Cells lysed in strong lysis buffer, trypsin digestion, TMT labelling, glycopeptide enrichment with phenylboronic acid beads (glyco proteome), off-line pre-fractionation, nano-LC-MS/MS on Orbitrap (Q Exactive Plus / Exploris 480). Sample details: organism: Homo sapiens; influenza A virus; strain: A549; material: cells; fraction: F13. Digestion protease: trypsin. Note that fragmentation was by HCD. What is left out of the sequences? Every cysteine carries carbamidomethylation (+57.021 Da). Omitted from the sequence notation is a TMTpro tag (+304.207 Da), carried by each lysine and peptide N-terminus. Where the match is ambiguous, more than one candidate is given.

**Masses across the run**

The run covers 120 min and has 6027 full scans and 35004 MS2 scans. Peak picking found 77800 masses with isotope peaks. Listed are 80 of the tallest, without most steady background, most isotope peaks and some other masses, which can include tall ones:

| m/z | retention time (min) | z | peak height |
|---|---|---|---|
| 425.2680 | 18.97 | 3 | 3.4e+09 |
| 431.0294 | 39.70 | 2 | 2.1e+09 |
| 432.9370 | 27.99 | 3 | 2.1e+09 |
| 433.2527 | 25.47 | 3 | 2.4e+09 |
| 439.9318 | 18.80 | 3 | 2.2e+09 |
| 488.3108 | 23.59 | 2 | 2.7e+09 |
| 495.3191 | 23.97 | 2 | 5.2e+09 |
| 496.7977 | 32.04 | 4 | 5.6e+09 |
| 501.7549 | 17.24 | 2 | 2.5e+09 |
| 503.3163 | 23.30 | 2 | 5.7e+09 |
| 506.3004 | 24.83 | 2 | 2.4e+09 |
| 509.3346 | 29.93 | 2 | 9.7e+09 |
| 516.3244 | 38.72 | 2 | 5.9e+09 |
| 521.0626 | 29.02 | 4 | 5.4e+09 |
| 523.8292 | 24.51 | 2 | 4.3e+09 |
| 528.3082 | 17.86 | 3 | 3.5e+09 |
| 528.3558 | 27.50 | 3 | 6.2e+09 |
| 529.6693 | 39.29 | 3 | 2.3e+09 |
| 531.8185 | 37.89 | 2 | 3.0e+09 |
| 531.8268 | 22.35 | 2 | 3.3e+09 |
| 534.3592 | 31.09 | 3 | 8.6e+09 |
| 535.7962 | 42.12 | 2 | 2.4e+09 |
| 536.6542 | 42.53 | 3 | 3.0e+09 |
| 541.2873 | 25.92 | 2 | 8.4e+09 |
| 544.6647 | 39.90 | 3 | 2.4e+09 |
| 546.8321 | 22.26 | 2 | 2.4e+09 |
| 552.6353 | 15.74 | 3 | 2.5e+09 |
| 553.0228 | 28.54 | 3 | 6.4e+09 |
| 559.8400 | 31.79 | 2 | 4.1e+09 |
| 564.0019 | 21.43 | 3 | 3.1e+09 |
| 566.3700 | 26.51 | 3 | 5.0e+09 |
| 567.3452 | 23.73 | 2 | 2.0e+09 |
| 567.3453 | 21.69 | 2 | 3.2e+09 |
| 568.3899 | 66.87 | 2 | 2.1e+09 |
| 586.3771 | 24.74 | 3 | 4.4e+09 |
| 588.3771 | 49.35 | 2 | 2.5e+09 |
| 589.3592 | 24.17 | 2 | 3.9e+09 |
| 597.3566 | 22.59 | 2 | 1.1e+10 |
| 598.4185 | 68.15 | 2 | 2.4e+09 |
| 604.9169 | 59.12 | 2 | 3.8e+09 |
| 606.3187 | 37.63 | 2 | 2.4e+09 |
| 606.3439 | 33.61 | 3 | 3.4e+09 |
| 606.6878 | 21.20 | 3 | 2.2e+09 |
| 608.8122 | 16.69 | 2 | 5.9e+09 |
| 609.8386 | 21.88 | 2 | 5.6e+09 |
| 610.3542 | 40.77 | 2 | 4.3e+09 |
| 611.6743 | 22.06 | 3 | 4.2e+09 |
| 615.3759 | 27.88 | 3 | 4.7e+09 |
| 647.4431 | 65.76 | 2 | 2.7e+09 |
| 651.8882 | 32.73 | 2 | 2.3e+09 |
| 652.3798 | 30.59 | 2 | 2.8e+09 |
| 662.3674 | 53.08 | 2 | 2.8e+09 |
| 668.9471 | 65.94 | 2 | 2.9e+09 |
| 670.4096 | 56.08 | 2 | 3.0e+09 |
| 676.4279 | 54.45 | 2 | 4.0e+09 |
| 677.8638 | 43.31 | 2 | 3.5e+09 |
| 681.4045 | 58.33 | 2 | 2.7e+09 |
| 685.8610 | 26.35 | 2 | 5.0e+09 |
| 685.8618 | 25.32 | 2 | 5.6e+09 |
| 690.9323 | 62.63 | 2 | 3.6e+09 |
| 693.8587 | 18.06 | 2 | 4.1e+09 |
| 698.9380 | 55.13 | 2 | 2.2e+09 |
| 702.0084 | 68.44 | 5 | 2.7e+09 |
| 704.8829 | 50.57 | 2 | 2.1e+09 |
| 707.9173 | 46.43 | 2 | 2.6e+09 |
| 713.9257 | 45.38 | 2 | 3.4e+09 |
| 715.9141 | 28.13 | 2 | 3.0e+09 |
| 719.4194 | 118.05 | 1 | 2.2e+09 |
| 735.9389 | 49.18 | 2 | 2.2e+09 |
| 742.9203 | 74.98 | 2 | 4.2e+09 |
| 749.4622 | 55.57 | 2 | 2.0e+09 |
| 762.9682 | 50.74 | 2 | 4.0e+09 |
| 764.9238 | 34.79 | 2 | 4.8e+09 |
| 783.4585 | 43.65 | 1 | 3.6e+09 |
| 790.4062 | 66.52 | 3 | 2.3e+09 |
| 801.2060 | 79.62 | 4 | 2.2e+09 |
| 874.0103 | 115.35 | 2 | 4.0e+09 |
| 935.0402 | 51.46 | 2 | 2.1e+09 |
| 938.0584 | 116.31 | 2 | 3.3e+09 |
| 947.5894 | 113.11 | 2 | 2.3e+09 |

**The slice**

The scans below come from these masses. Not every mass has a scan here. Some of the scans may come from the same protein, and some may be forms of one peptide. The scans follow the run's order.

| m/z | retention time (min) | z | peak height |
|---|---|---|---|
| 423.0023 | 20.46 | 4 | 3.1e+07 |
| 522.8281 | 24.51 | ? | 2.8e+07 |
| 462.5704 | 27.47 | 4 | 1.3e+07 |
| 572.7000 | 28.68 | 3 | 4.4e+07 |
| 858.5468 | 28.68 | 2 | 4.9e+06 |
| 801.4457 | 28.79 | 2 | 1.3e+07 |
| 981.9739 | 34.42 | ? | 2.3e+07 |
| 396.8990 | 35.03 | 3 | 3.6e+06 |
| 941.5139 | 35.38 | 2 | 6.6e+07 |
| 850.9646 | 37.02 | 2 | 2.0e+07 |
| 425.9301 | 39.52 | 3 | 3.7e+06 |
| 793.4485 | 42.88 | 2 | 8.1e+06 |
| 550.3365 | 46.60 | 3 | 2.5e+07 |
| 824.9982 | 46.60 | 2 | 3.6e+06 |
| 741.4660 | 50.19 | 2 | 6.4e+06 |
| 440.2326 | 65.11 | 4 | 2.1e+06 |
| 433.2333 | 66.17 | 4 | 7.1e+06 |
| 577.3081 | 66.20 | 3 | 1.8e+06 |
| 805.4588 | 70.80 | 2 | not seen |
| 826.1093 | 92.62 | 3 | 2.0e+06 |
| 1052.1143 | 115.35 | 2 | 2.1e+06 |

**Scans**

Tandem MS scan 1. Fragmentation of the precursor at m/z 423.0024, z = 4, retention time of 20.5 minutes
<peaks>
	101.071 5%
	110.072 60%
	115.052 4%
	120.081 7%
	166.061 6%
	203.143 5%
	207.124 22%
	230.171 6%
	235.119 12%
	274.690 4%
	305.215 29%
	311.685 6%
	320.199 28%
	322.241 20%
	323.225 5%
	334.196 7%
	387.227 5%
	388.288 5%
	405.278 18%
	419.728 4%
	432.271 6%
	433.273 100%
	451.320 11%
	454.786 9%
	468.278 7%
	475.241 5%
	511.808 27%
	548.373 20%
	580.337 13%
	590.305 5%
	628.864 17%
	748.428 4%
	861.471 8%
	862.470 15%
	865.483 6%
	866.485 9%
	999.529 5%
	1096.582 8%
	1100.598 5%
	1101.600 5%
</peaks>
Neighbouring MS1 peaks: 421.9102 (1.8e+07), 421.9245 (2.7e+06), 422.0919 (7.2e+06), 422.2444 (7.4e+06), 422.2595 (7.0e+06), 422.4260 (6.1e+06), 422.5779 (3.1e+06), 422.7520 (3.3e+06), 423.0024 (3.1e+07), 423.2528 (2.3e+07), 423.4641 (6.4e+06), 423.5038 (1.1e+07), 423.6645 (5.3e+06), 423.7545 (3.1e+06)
Candidate sequences:
- QPHNGFRPK	confident, 99%
Identified fragments: [(433.27, "b1"), (110.07, "H immonium"), (305.22, "intact tag"), (511.81, "y6 2+"), (207.12, "int PH-CO"), (548.37, "y2"), (405.28, "a1"), (628.86, "y8 2+"), (580.34, "y7 2+"), (235.12, "int PH"), (451.32, "y1"), (454.79, "y5 2+"), (334.20, "b3 2+"), (120.08, "F immonium"), (475.24, "int NGFR"), (101.07, "Q immonium"), (387.23, "y7 3+"), (419.73, "b5 2+"), (274.69, "y2 2+")]

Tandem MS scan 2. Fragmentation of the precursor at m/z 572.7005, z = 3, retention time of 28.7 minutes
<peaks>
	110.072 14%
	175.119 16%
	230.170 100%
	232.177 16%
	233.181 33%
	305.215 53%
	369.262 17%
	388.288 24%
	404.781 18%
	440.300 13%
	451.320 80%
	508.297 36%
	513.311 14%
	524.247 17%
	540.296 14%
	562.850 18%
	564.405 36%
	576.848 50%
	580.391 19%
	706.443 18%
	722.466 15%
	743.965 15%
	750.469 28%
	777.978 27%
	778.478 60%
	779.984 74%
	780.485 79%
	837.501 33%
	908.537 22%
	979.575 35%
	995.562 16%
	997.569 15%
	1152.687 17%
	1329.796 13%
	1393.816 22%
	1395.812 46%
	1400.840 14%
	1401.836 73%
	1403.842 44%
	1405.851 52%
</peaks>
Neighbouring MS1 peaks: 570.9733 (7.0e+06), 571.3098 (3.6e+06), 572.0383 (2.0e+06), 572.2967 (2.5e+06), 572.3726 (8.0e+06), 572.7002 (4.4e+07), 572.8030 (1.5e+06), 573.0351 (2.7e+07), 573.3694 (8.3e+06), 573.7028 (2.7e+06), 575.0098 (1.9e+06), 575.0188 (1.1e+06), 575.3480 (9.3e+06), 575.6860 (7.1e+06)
Candidate sequences:
- KAASGEIK	confident, 99%
Identified fragments: [(451.32, "y1"), (305.22, "intact tag"), (576.85, "b6 2+"), (564.41, "y2"), (979.58, "y7"), (837.50, "y5"), (750.47, "y4"), (908.54, "y6"), (404.78, "b2 2+"), (1152.69, "b6"), (369.26, "b1 2+"), (440.30, "b3 2+")]

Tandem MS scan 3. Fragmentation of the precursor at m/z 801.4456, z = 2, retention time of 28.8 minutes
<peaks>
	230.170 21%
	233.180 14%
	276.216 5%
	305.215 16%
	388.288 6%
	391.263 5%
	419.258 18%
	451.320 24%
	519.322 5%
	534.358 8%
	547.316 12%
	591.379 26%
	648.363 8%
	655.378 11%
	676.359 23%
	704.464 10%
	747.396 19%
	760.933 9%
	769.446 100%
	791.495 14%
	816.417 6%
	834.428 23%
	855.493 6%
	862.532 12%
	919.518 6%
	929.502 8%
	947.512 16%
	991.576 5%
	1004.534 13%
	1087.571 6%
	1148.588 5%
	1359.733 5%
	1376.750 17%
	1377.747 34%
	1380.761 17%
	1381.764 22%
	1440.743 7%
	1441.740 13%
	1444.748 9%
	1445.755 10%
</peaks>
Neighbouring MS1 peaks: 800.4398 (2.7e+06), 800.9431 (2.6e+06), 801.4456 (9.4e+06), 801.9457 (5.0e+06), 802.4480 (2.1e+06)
Candidate sequences:
- NQEASLGM(+15.99)K	confident, 99%
Identified fragments: [(769.45, "prec-CH4SO 2+"), (591.38, "y3-CH4SO"), (451.32, "y1"), (834.43, "b5"), (676.36, "b3"), (747.40, "b4"), (419.26, "b1"), (947.51, "b6"), (305.22, "intact tag"), (791.50, "y5-CH4SO"), (1004.53, "b7"), (862.53, "y6-CH4SO"), (547.32, "b2"), (655.38, "y3"), (704.46, "y4-CH4SO"), (648.36, "a3"), (929.50, "b6-H2O"), (534.36, "y2-CH4SO"), (919.52, "a6"), (1087.57, "b8-CH4SO"), (816.42, "b5-H2O"), (855.49, "y5"), (391.26, "a1"), (991.58, "y7-CH4SO"), (519.32, "a2")]

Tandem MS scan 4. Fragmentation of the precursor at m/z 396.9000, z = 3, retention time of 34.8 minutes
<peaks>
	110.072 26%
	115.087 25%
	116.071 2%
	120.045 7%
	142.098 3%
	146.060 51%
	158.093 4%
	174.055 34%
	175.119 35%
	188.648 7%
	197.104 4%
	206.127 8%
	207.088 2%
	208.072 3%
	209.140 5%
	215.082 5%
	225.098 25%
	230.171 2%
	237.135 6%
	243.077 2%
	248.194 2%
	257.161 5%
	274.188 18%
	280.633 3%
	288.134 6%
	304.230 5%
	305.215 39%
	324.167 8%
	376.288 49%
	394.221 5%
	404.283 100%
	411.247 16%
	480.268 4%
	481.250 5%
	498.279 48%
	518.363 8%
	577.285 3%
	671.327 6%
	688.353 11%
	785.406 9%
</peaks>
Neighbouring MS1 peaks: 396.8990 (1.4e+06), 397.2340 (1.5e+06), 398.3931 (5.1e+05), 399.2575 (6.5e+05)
Candidate sequences:
- VPW(+3.99)SHVR	probable, 90%
Identified fragments: [(404.28, "b1"), (376.29, "a1"), (498.28, "y4"), (305.22, "intact tag"), (175.12, "y1"), (110.07, "H immonium"), (225.10, "int SH"), (274.19, "y2"), (411.25, "y3"), (688.35, "y5"), (785.41, "y6"), (324.17, "int SHV"), (206.13, "y3 2+"), (288.13, "int PW(+3.99)"), (237.14, "int HV"), (671.33, "y5-NH3"), (481.25, "y4-NH3"), (394.22, "y3-NH3"), (209.14, "int HV-CO"), (257.16, "y2-NH3"), (158.09, "y1-NH3"), (197.10, "int SH-CO"), (480.27, "y4-H2O"), (207.09, "int SH-H2O")]

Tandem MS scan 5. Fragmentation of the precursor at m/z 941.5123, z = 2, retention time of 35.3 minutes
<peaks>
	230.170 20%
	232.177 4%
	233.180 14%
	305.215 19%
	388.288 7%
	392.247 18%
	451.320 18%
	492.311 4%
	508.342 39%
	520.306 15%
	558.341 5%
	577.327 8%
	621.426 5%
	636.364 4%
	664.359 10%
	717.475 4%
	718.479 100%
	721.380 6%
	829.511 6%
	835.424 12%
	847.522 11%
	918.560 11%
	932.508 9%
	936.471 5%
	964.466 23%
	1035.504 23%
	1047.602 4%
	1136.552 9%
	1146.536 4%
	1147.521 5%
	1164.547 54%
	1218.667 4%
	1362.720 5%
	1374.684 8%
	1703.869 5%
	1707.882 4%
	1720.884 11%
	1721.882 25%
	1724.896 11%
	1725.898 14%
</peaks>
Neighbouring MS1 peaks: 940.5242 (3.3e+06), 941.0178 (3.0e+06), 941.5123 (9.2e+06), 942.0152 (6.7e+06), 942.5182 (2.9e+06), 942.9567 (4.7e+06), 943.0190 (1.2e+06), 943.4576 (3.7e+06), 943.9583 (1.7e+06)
Candidate sequences:
- SQGSGNEAEPLGK	confident, 99%
Identified fragments: [(718.48, "y4"), (1164.55, "b9"), (508.34, "y2"), (1035.50, "b8"), (964.47, "b7"), (305.22, "intact tag"), (451.32, "y1"), (392.25, "b1"), (520.31, "b2"), (835.42, "b6"), (918.56, "y6"), (847.52, "y5"), (664.36, "b4"), (932.51, "prec-H2O 2+"), (1136.55, "a9"), (577.33, "b3"), (1374.68, "b11"), (829.51, "y5-H2O"), (721.38, "b5"), (1362.72, "y11"), (1147.52, "b9-NH3"), (621.43, "y3"), (936.47, "a7"), (1047.60, "y7"), (1218.67, "y9"), (636.36, "a4"), (492.31, "a2"), (1146.54, "b9-H2O")]

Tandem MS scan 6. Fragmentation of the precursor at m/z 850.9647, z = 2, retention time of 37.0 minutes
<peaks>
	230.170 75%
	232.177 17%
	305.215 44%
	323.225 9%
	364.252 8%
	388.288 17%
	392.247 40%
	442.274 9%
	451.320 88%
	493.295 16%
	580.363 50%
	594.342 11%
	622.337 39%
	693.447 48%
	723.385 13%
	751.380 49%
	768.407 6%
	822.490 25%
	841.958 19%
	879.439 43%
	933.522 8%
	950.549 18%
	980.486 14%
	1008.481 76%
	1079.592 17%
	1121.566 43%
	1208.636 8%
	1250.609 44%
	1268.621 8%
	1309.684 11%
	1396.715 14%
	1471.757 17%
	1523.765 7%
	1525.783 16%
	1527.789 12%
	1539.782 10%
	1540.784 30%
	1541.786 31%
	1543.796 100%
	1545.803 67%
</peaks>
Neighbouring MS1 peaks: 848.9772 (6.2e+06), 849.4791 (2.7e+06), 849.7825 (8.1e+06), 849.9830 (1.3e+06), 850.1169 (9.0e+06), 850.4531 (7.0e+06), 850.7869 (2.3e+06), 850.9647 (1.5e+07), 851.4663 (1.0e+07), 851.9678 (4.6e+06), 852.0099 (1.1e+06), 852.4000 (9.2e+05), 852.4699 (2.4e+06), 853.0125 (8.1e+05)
Candidate sequences:
- STEEQELEK	confident, 99%
Identified fragments: [(451.32, "y1"), (1008.48, "b6"), (580.36, "y2"), (751.38, "b4"), (693.45, "y3"), (305.22, "intact tag"), (1250.61, "b8"), (879.44, "b5"), (1121.57, "b7"), (392.25, "b1"), (622.34, "b3"), (822.49, "y4"), (841.96, "prec-H2O 2+"), (950.55, "y5"), (1079.59, "y6"), (493.30, "b2"), (980.49, "a6"), (723.39, "a4"), (1309.68, "y8"), (594.34, "a3"), (933.52, "y5-NH3"), (1208.64, "y7"), (364.25, "a1")]

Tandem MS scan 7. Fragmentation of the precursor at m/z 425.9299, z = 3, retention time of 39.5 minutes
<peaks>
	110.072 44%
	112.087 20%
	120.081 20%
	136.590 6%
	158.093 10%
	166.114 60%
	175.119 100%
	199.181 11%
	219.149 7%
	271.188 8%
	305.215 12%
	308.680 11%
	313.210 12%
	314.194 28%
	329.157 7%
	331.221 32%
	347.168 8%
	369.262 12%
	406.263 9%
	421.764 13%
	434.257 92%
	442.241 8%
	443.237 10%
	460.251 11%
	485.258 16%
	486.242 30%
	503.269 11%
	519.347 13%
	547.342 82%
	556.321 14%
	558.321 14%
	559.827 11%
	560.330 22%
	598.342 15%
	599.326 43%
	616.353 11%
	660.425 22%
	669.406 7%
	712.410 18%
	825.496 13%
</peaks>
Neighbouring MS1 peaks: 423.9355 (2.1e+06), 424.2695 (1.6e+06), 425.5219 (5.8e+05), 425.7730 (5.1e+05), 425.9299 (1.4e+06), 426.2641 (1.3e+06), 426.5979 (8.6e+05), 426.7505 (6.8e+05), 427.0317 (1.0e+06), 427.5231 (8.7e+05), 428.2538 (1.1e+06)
Candidate sequences:
- EILERRR	possible, 45%
- EIIERRR	possible, 45%
I/L variants: identical fragment masses.
Identified fragments (first sequence): [(175.12, "y1"), (434.26, "b1"), (547.34, "b2"), (166.11, "y2 2+"), (331.22, "y2"), (314.19, "y2-NH3"), (660.43, "b3"), (112.09, "R-NH3 immonium"), (519.35, "a2"), (305.22, "intact tag"), (313.21, "y2-H2O"), (158.09, "y1-NH3"), (406.26, "a1")]

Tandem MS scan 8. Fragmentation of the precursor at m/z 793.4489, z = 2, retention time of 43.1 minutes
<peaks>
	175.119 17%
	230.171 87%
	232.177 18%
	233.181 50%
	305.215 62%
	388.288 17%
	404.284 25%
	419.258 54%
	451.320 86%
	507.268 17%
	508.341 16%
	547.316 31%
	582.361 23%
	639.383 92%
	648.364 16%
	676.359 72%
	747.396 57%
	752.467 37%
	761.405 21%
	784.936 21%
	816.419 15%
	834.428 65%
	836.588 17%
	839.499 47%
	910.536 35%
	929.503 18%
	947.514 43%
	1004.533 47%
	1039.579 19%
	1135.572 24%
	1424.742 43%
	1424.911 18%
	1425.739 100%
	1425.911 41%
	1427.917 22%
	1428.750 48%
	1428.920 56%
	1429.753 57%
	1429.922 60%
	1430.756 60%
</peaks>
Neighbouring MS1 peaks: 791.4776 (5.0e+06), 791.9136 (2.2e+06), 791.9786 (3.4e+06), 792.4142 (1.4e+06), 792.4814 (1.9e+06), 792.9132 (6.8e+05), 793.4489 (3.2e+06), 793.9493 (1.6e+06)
Compared with scan 3, the neutral mass is about 15.99 Da lighter. Recurring here: scan 3's b1, b2, b3, b4, b5, b6, b7 and y1. Shifted by that mass: that scan's y3 to 639.38, y5 to 839.50.
Candidate sequences:
- NQEASLGMK	confident, 99%
Identified fragments: [(639.38, "y3"), (451.32, "y1"), (676.36, "b3"), (834.43, "b5"), (305.22, "intact tag"), (747.40, "b4"), (419.26, "b1"), (839.50, "y5"), (1004.53, "b7"), (947.51, "b6"), (752.47, "y4"), (910.54, "y6"), (547.32, "b2"), (1135.57, "b8"), (582.36, "y2"), (784.94, "prec-NH3 2+"), (1039.58, "y7"), (929.50, "b6-H2O"), (648.36, "a3"), (816.42, "b5-H2O")]

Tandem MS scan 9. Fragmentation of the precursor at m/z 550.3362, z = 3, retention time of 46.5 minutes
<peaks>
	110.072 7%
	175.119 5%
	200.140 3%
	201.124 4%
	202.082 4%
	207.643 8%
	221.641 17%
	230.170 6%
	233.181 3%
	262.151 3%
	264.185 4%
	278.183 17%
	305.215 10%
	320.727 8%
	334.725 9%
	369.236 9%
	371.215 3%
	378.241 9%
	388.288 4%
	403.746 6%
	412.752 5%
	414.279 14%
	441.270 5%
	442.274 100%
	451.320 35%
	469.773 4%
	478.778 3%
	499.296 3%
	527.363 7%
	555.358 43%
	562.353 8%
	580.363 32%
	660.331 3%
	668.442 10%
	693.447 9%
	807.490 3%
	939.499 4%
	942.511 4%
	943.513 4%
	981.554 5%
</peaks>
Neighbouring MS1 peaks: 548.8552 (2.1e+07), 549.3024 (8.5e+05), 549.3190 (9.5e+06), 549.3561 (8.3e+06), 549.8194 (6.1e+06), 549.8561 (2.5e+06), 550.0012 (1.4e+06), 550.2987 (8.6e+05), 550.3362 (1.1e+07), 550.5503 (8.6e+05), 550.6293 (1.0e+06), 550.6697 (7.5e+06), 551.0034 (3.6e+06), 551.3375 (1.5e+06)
Candidate sequences:
- HIISSNLEK	confident, 99%
Identified fragments: [(442.27, "b1"), (555.36, "b2"), (451.32, "y1"), (580.36, "y2"), (278.18, "b2 2+"), (221.64, "b1 2+"), (414.28, "a1"), (305.22, "intact tag"), (668.44, "b3"), (334.73, "b3 2+"), (693.45, "y3"), (378.24, "b4 2+"), (369.24, "b4-H2O 2+"), (562.35, "y2-H2O"), (527.36, "a2"), (110.07, "H immonium"), (412.75, "b5-H2O 2+"), (981.55, "y6"), (469.77, "b6-H2O 2+"), (202.08, "int SN"), (201.12, "int IS"), (807.49, "y4"), (478.78, "b6 2+")]

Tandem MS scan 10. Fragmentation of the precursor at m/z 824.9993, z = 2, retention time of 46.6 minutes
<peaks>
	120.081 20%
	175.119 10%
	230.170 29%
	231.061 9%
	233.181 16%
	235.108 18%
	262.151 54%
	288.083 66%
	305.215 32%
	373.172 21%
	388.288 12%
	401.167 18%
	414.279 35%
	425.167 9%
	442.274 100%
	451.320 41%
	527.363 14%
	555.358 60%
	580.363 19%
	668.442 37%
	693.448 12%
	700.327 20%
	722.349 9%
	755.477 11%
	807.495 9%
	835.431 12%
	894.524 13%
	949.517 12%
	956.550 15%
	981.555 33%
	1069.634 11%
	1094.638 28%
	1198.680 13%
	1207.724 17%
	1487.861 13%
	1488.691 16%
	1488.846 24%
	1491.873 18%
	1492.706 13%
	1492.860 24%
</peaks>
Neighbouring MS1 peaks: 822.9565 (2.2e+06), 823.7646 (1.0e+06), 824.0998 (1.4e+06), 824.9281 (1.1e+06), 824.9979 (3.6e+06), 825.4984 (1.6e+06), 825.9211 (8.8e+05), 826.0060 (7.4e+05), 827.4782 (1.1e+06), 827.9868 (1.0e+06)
The same neutral mass as scan 9, in a different charge state and at about the same time. Shared peaks include scan 9's b1, b2, b3, y1, y2, y3, y4 and y6.
Candidate sequences:
- HIISSNLEK	confident, 99%
Identified fragments: [(442.27, "b1"), (555.36, "b2"), (451.32, "y1"), (668.44, "b3"), (414.28, "a1"), (981.56, "y6"), (305.22, "intact tag"), (1094.64, "y7"), (580.36, "y2"), (1207.72, "y8"), (956.55, "b6"), (527.36, "a2"), (1198.68, "b8"), (894.52, "y5"), (693.45, "y3"), (1069.63, "b7"), (755.48, "b4"), (807.50, "y4")]

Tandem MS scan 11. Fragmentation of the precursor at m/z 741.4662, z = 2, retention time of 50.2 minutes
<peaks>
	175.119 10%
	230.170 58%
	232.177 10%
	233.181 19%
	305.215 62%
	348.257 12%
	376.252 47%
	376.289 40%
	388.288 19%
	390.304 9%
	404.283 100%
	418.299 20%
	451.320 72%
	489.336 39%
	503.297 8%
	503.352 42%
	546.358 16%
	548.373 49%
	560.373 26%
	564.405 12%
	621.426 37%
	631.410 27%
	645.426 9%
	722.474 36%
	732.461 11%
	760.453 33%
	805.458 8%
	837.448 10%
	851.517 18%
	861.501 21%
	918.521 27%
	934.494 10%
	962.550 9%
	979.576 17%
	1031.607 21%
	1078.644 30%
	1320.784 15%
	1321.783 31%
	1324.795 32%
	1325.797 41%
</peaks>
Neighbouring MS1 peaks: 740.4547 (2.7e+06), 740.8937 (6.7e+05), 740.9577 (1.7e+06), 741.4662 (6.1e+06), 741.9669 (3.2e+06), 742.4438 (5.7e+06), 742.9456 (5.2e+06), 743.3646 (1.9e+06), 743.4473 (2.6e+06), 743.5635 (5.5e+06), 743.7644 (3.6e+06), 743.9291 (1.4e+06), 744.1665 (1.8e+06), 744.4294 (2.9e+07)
Candidate sequences:
- VVQETGIK	confident, 99%
Identified fragments: [(404.28, "b1"), (451.32, "y1"), (305.22, "intact tag"), (503.35, "b2"), (376.29, "a1"), (621.43, "y3"), (722.47, "y4"), (760.45, "b4"), (1078.64, "y7"), (918.52, "b6"), (631.41, "b3"), (1031.61, "b7"), (861.50, "b5"), (851.52, "y5"), (979.58, "y6"), (564.41, "y2"), (732.46, "prec-H2O 2+"), (962.55, "y6-NH3")]

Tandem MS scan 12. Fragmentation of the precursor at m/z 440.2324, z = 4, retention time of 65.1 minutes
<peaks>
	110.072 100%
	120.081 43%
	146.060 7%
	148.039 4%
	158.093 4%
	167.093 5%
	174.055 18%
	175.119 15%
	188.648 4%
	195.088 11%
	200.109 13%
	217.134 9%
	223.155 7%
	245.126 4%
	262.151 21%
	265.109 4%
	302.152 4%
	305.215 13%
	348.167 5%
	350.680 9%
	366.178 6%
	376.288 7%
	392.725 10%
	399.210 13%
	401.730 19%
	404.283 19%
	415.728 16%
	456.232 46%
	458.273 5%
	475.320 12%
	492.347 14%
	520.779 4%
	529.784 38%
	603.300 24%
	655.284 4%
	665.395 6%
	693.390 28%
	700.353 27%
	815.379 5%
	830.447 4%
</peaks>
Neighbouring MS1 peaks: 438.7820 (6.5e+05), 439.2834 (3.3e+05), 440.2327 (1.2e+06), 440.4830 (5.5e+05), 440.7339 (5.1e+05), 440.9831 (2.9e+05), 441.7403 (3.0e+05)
Candidate sequences:
- VAW(+31.99)HIDPFGHSR	probable, 90%
Identified fragments: [(110.07, "H immonium"), (456.23, "y4"), (120.08, "F immonium"), (529.78, "b6 2+"), (693.39, "b3"), (700.35, "y6"), (603.30, "y5"), (262.15, "y2"), (404.28, "b1"), (415.73, "b4 2+"), (175.12, "y1"), (399.21, "y3"), (200.11, "y3 2+"), (305.22, "intact tag"), (475.32, "b2"), (195.09, "int GH"), (350.68, "y6 2+"), (376.29, "a1"), (665.40, "a3"), (366.18, "int HID"), (815.38, "y7"), (167.09, "int GH-CO"), (520.78, "b6-H2O 2+"), (245.13, "y2-NH3"), (830.45, "b4"), (158.09, "y1-NH3"), (302.15, "y5 2+")]

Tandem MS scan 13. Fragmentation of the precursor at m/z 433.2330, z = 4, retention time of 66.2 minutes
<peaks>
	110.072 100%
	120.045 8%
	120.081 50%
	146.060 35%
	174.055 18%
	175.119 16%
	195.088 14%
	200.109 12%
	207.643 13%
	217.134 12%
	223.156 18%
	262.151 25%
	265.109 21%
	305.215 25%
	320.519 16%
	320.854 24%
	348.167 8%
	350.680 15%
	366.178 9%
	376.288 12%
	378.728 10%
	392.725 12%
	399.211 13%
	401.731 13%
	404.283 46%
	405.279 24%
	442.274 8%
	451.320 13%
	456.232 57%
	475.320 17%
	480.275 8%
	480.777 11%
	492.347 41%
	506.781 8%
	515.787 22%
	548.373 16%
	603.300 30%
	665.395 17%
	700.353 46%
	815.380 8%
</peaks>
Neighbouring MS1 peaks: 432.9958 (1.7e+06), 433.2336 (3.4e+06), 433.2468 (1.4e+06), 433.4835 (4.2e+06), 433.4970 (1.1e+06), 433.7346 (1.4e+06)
Compared with scan 12, the neutral mass is about 28.00 Da lighter. Shared peaks include that scan's y2, y3, y3 2+, y4, y5, y6, y6 2+ and y7. Moved by the same mass, divided by the ion's charge: that scan's b3 to 665.40, b4 2+ to 401.73, b6 2+ to 515.79.
Candidate sequences:
- VAW(+3.99)HIDPFGHSR	probable, 90%
Identified fragments: [(110.07, "H immonium"), (456.23, "y4"), (120.08, "F immonium"), (700.35, "y6"), (404.28, "b1"), (603.30, "y5"), (262.15, "y2"), (305.22, "intact tag"), (515.79, "b6 2+"), (475.32, "b2"), (665.40, "b3"), (175.12, "y1"), (350.68, "y6 2+"), (195.09, "int GH"), (401.73, "b4 2+"), (399.21, "y3"), (200.11, "y3 2+"), (392.73, "b4-H2O 2+"), (376.29, "a1"), (366.18, "int HID"), (506.78, "b6-H2O 2+"), (815.38, "y7")]

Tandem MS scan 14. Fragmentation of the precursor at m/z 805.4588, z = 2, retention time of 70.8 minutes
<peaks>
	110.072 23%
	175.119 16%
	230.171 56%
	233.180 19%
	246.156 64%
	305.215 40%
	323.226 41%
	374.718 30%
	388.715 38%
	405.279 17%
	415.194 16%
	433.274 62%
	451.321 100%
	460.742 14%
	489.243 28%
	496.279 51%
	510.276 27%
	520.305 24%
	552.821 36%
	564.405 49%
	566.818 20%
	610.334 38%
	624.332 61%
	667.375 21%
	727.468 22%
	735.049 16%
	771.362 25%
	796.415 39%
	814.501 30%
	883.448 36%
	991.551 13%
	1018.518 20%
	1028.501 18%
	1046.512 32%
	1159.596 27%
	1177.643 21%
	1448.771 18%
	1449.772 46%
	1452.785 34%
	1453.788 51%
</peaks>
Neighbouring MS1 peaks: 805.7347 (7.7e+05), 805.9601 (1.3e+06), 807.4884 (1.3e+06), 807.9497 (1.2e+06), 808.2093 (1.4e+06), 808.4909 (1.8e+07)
Candidate sequences:
- QSFESYLK	confident, 99%
Identified fragments: [(451.32, "y1"), (433.27, "b1"), (564.41, "y2"), (305.22, "intact tag"), (796.42, "b4"), (883.45, "b5"), (1046.51, "b6"), (814.50, "y4"), (1159.60, "b7"), (520.31, "b2"), (727.47, "y3"), (1177.64, "y7"), (667.38, "b3"), (1018.52, "a6"), (1028.50, "b6-H2O"), (405.28, "a1")]

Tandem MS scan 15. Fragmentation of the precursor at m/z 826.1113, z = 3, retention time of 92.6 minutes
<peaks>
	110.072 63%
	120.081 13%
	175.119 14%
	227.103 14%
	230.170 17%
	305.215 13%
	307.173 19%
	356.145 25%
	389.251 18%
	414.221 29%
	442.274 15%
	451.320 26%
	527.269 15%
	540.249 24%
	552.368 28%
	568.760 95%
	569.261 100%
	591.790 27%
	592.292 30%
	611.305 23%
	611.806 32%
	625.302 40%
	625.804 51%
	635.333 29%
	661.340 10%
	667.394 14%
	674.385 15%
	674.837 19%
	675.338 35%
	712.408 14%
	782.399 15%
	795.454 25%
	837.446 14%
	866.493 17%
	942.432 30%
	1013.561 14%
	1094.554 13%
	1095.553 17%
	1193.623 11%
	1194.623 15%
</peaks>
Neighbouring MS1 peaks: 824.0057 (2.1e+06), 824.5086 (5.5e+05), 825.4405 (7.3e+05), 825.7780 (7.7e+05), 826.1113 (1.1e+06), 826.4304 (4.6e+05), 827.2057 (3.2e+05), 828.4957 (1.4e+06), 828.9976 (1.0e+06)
Candidate sequences:
- NTDFCHGLVIFAGADTK at M+2	confident, 99%
Identified fragments: [(569.26, "b7 2+ iso1"), (568.76, "b7 2+"), (110.07, "H immonium"), (625.80, "b8 2+ iso1"), (625.30, "b8 2+"), (675.34, "b9 2+ iso1"), (942.43, "b5"), (635.33, "b3"), (552.37, "y2"), (451.32, "y1"), (795.45, "y5"), (540.25, "b6 2+"), (674.84, "b9 2+"), (866.49, "y6"), (782.40, "b4"), (667.39, "y3"), (1013.56, "y7"), (305.22, "intact tag"), (120.08, "F immonium")]

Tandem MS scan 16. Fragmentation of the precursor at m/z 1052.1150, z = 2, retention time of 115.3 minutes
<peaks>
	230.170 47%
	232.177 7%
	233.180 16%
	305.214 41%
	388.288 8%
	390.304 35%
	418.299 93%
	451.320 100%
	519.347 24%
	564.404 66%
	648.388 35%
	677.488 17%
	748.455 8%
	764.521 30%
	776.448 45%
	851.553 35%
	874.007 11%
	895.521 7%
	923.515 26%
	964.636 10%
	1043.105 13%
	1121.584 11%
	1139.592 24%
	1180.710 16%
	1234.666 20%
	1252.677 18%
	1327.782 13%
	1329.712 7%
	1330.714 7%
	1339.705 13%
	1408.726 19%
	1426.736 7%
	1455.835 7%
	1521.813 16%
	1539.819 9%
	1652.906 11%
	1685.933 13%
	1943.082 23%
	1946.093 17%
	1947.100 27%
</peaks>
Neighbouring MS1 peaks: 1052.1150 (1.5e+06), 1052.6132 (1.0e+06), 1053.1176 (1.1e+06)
Candidate sequences:
- ITEQFESLSSILK	confident, 99%
Identified fragments: [(451.32, "y1"), (418.30, "b1"), (564.40, "y2"), (776.45, "b4"), (305.21, "intact tag"), (390.30, "a1"), (851.55, "y5"), (648.39, "b3"), (764.52, "y4"), (923.52, "b5"), (519.35, "b2"), (1139.59, "b7"), (1234.67, "b8-H2O"), (1408.73, "b10-H2O"), (1252.68, "b8"), (677.49, "y3"), (1180.71, "y8"), (1521.81, "b11-H2O"), (1043.11, "prec-H2O 2+"), (1685.93, "y12"), (1339.71, "b9"), (1327.78, "y9"), (1121.58, "b7-H2O"), (1652.91, "b12"), (964.64, "y6"), (1539.82, "b11"), (748.46, "a4"), (895.52, "a5"), (1426.74, "b10"), (1455.84, "y10")]

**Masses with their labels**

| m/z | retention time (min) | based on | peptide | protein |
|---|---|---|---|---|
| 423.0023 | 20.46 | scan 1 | QPHNGFRPK | SPATS2L |
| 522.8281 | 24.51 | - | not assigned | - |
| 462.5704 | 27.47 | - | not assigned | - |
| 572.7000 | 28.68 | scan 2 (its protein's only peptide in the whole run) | KAASGEIK | IDI1 (rests on one peptide) |
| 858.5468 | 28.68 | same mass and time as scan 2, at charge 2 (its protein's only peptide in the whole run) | KAASGEIK | IDI1 (rests on one peptide) |
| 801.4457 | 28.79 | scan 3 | NQEASLGM(+15.99)K | SPATS2L |
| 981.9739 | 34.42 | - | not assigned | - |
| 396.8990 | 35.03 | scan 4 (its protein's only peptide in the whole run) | VPW(+3.99)SHVR | NPEPL1 (rests on one peptide) |
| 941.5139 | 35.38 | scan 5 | SQGSGNEAEPLGK | SPATS2L |
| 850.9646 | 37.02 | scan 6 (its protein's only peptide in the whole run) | STEEQELEK | TPX2 (rests on one peptide) |
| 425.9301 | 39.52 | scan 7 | EILERRR (I or L uncertain) | MAN2B1 (or a close relative) |
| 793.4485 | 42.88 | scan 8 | NQEASLGMK | SPATS2L |
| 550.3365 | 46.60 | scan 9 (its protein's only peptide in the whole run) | HIISSNLEK | PSME2 (rests on one peptide) |
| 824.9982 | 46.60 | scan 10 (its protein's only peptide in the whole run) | HIISSNLEK | PSME2 (rests on one peptide) |
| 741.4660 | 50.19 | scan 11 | VVQETGIK | INTS6 |
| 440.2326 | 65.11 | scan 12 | VAW(+31.99)HIDPFGHSR | MAN2B1 |
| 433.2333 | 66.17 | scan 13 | VAW(+3.99)HIDPFGHSR | MAN2B1 |
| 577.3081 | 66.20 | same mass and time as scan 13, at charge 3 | VAW(+3.99)HIDPFGHSR | MAN2B1 |
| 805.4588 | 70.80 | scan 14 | QSFESYLK | INTS6 |
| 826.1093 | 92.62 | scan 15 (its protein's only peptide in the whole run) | NTDFCHGLVIFAGADTK at M+2 | ATP8B1 (rests on one peptide) |
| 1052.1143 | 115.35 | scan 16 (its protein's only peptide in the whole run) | ITEQFESLSSILK | SNX13 (rests on one peptide) |

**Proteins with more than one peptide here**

- Scans 1, 3, 5 and 8: 3 peptides of SPATS2-like protein (SPATS2L, Q9NUQ6). These scans cover residues 452-464, 474-482 and 489-497 of its 558 residues.
- Scans 7, 12 and 13: 2 peptides of Lysosomal alpha-mannosidase (MAN2B1, O00754). These scans cover residues 191-202 and 751-757 of its 1011 residues. 1 of the peptides could also come from a close relative.
- Scans 11 and 14: 2 peptides of Integrator complex subunit 6 (INTS6, Q9UL03). These scans cover residues 410-417 and 478-485 of its 887 residues.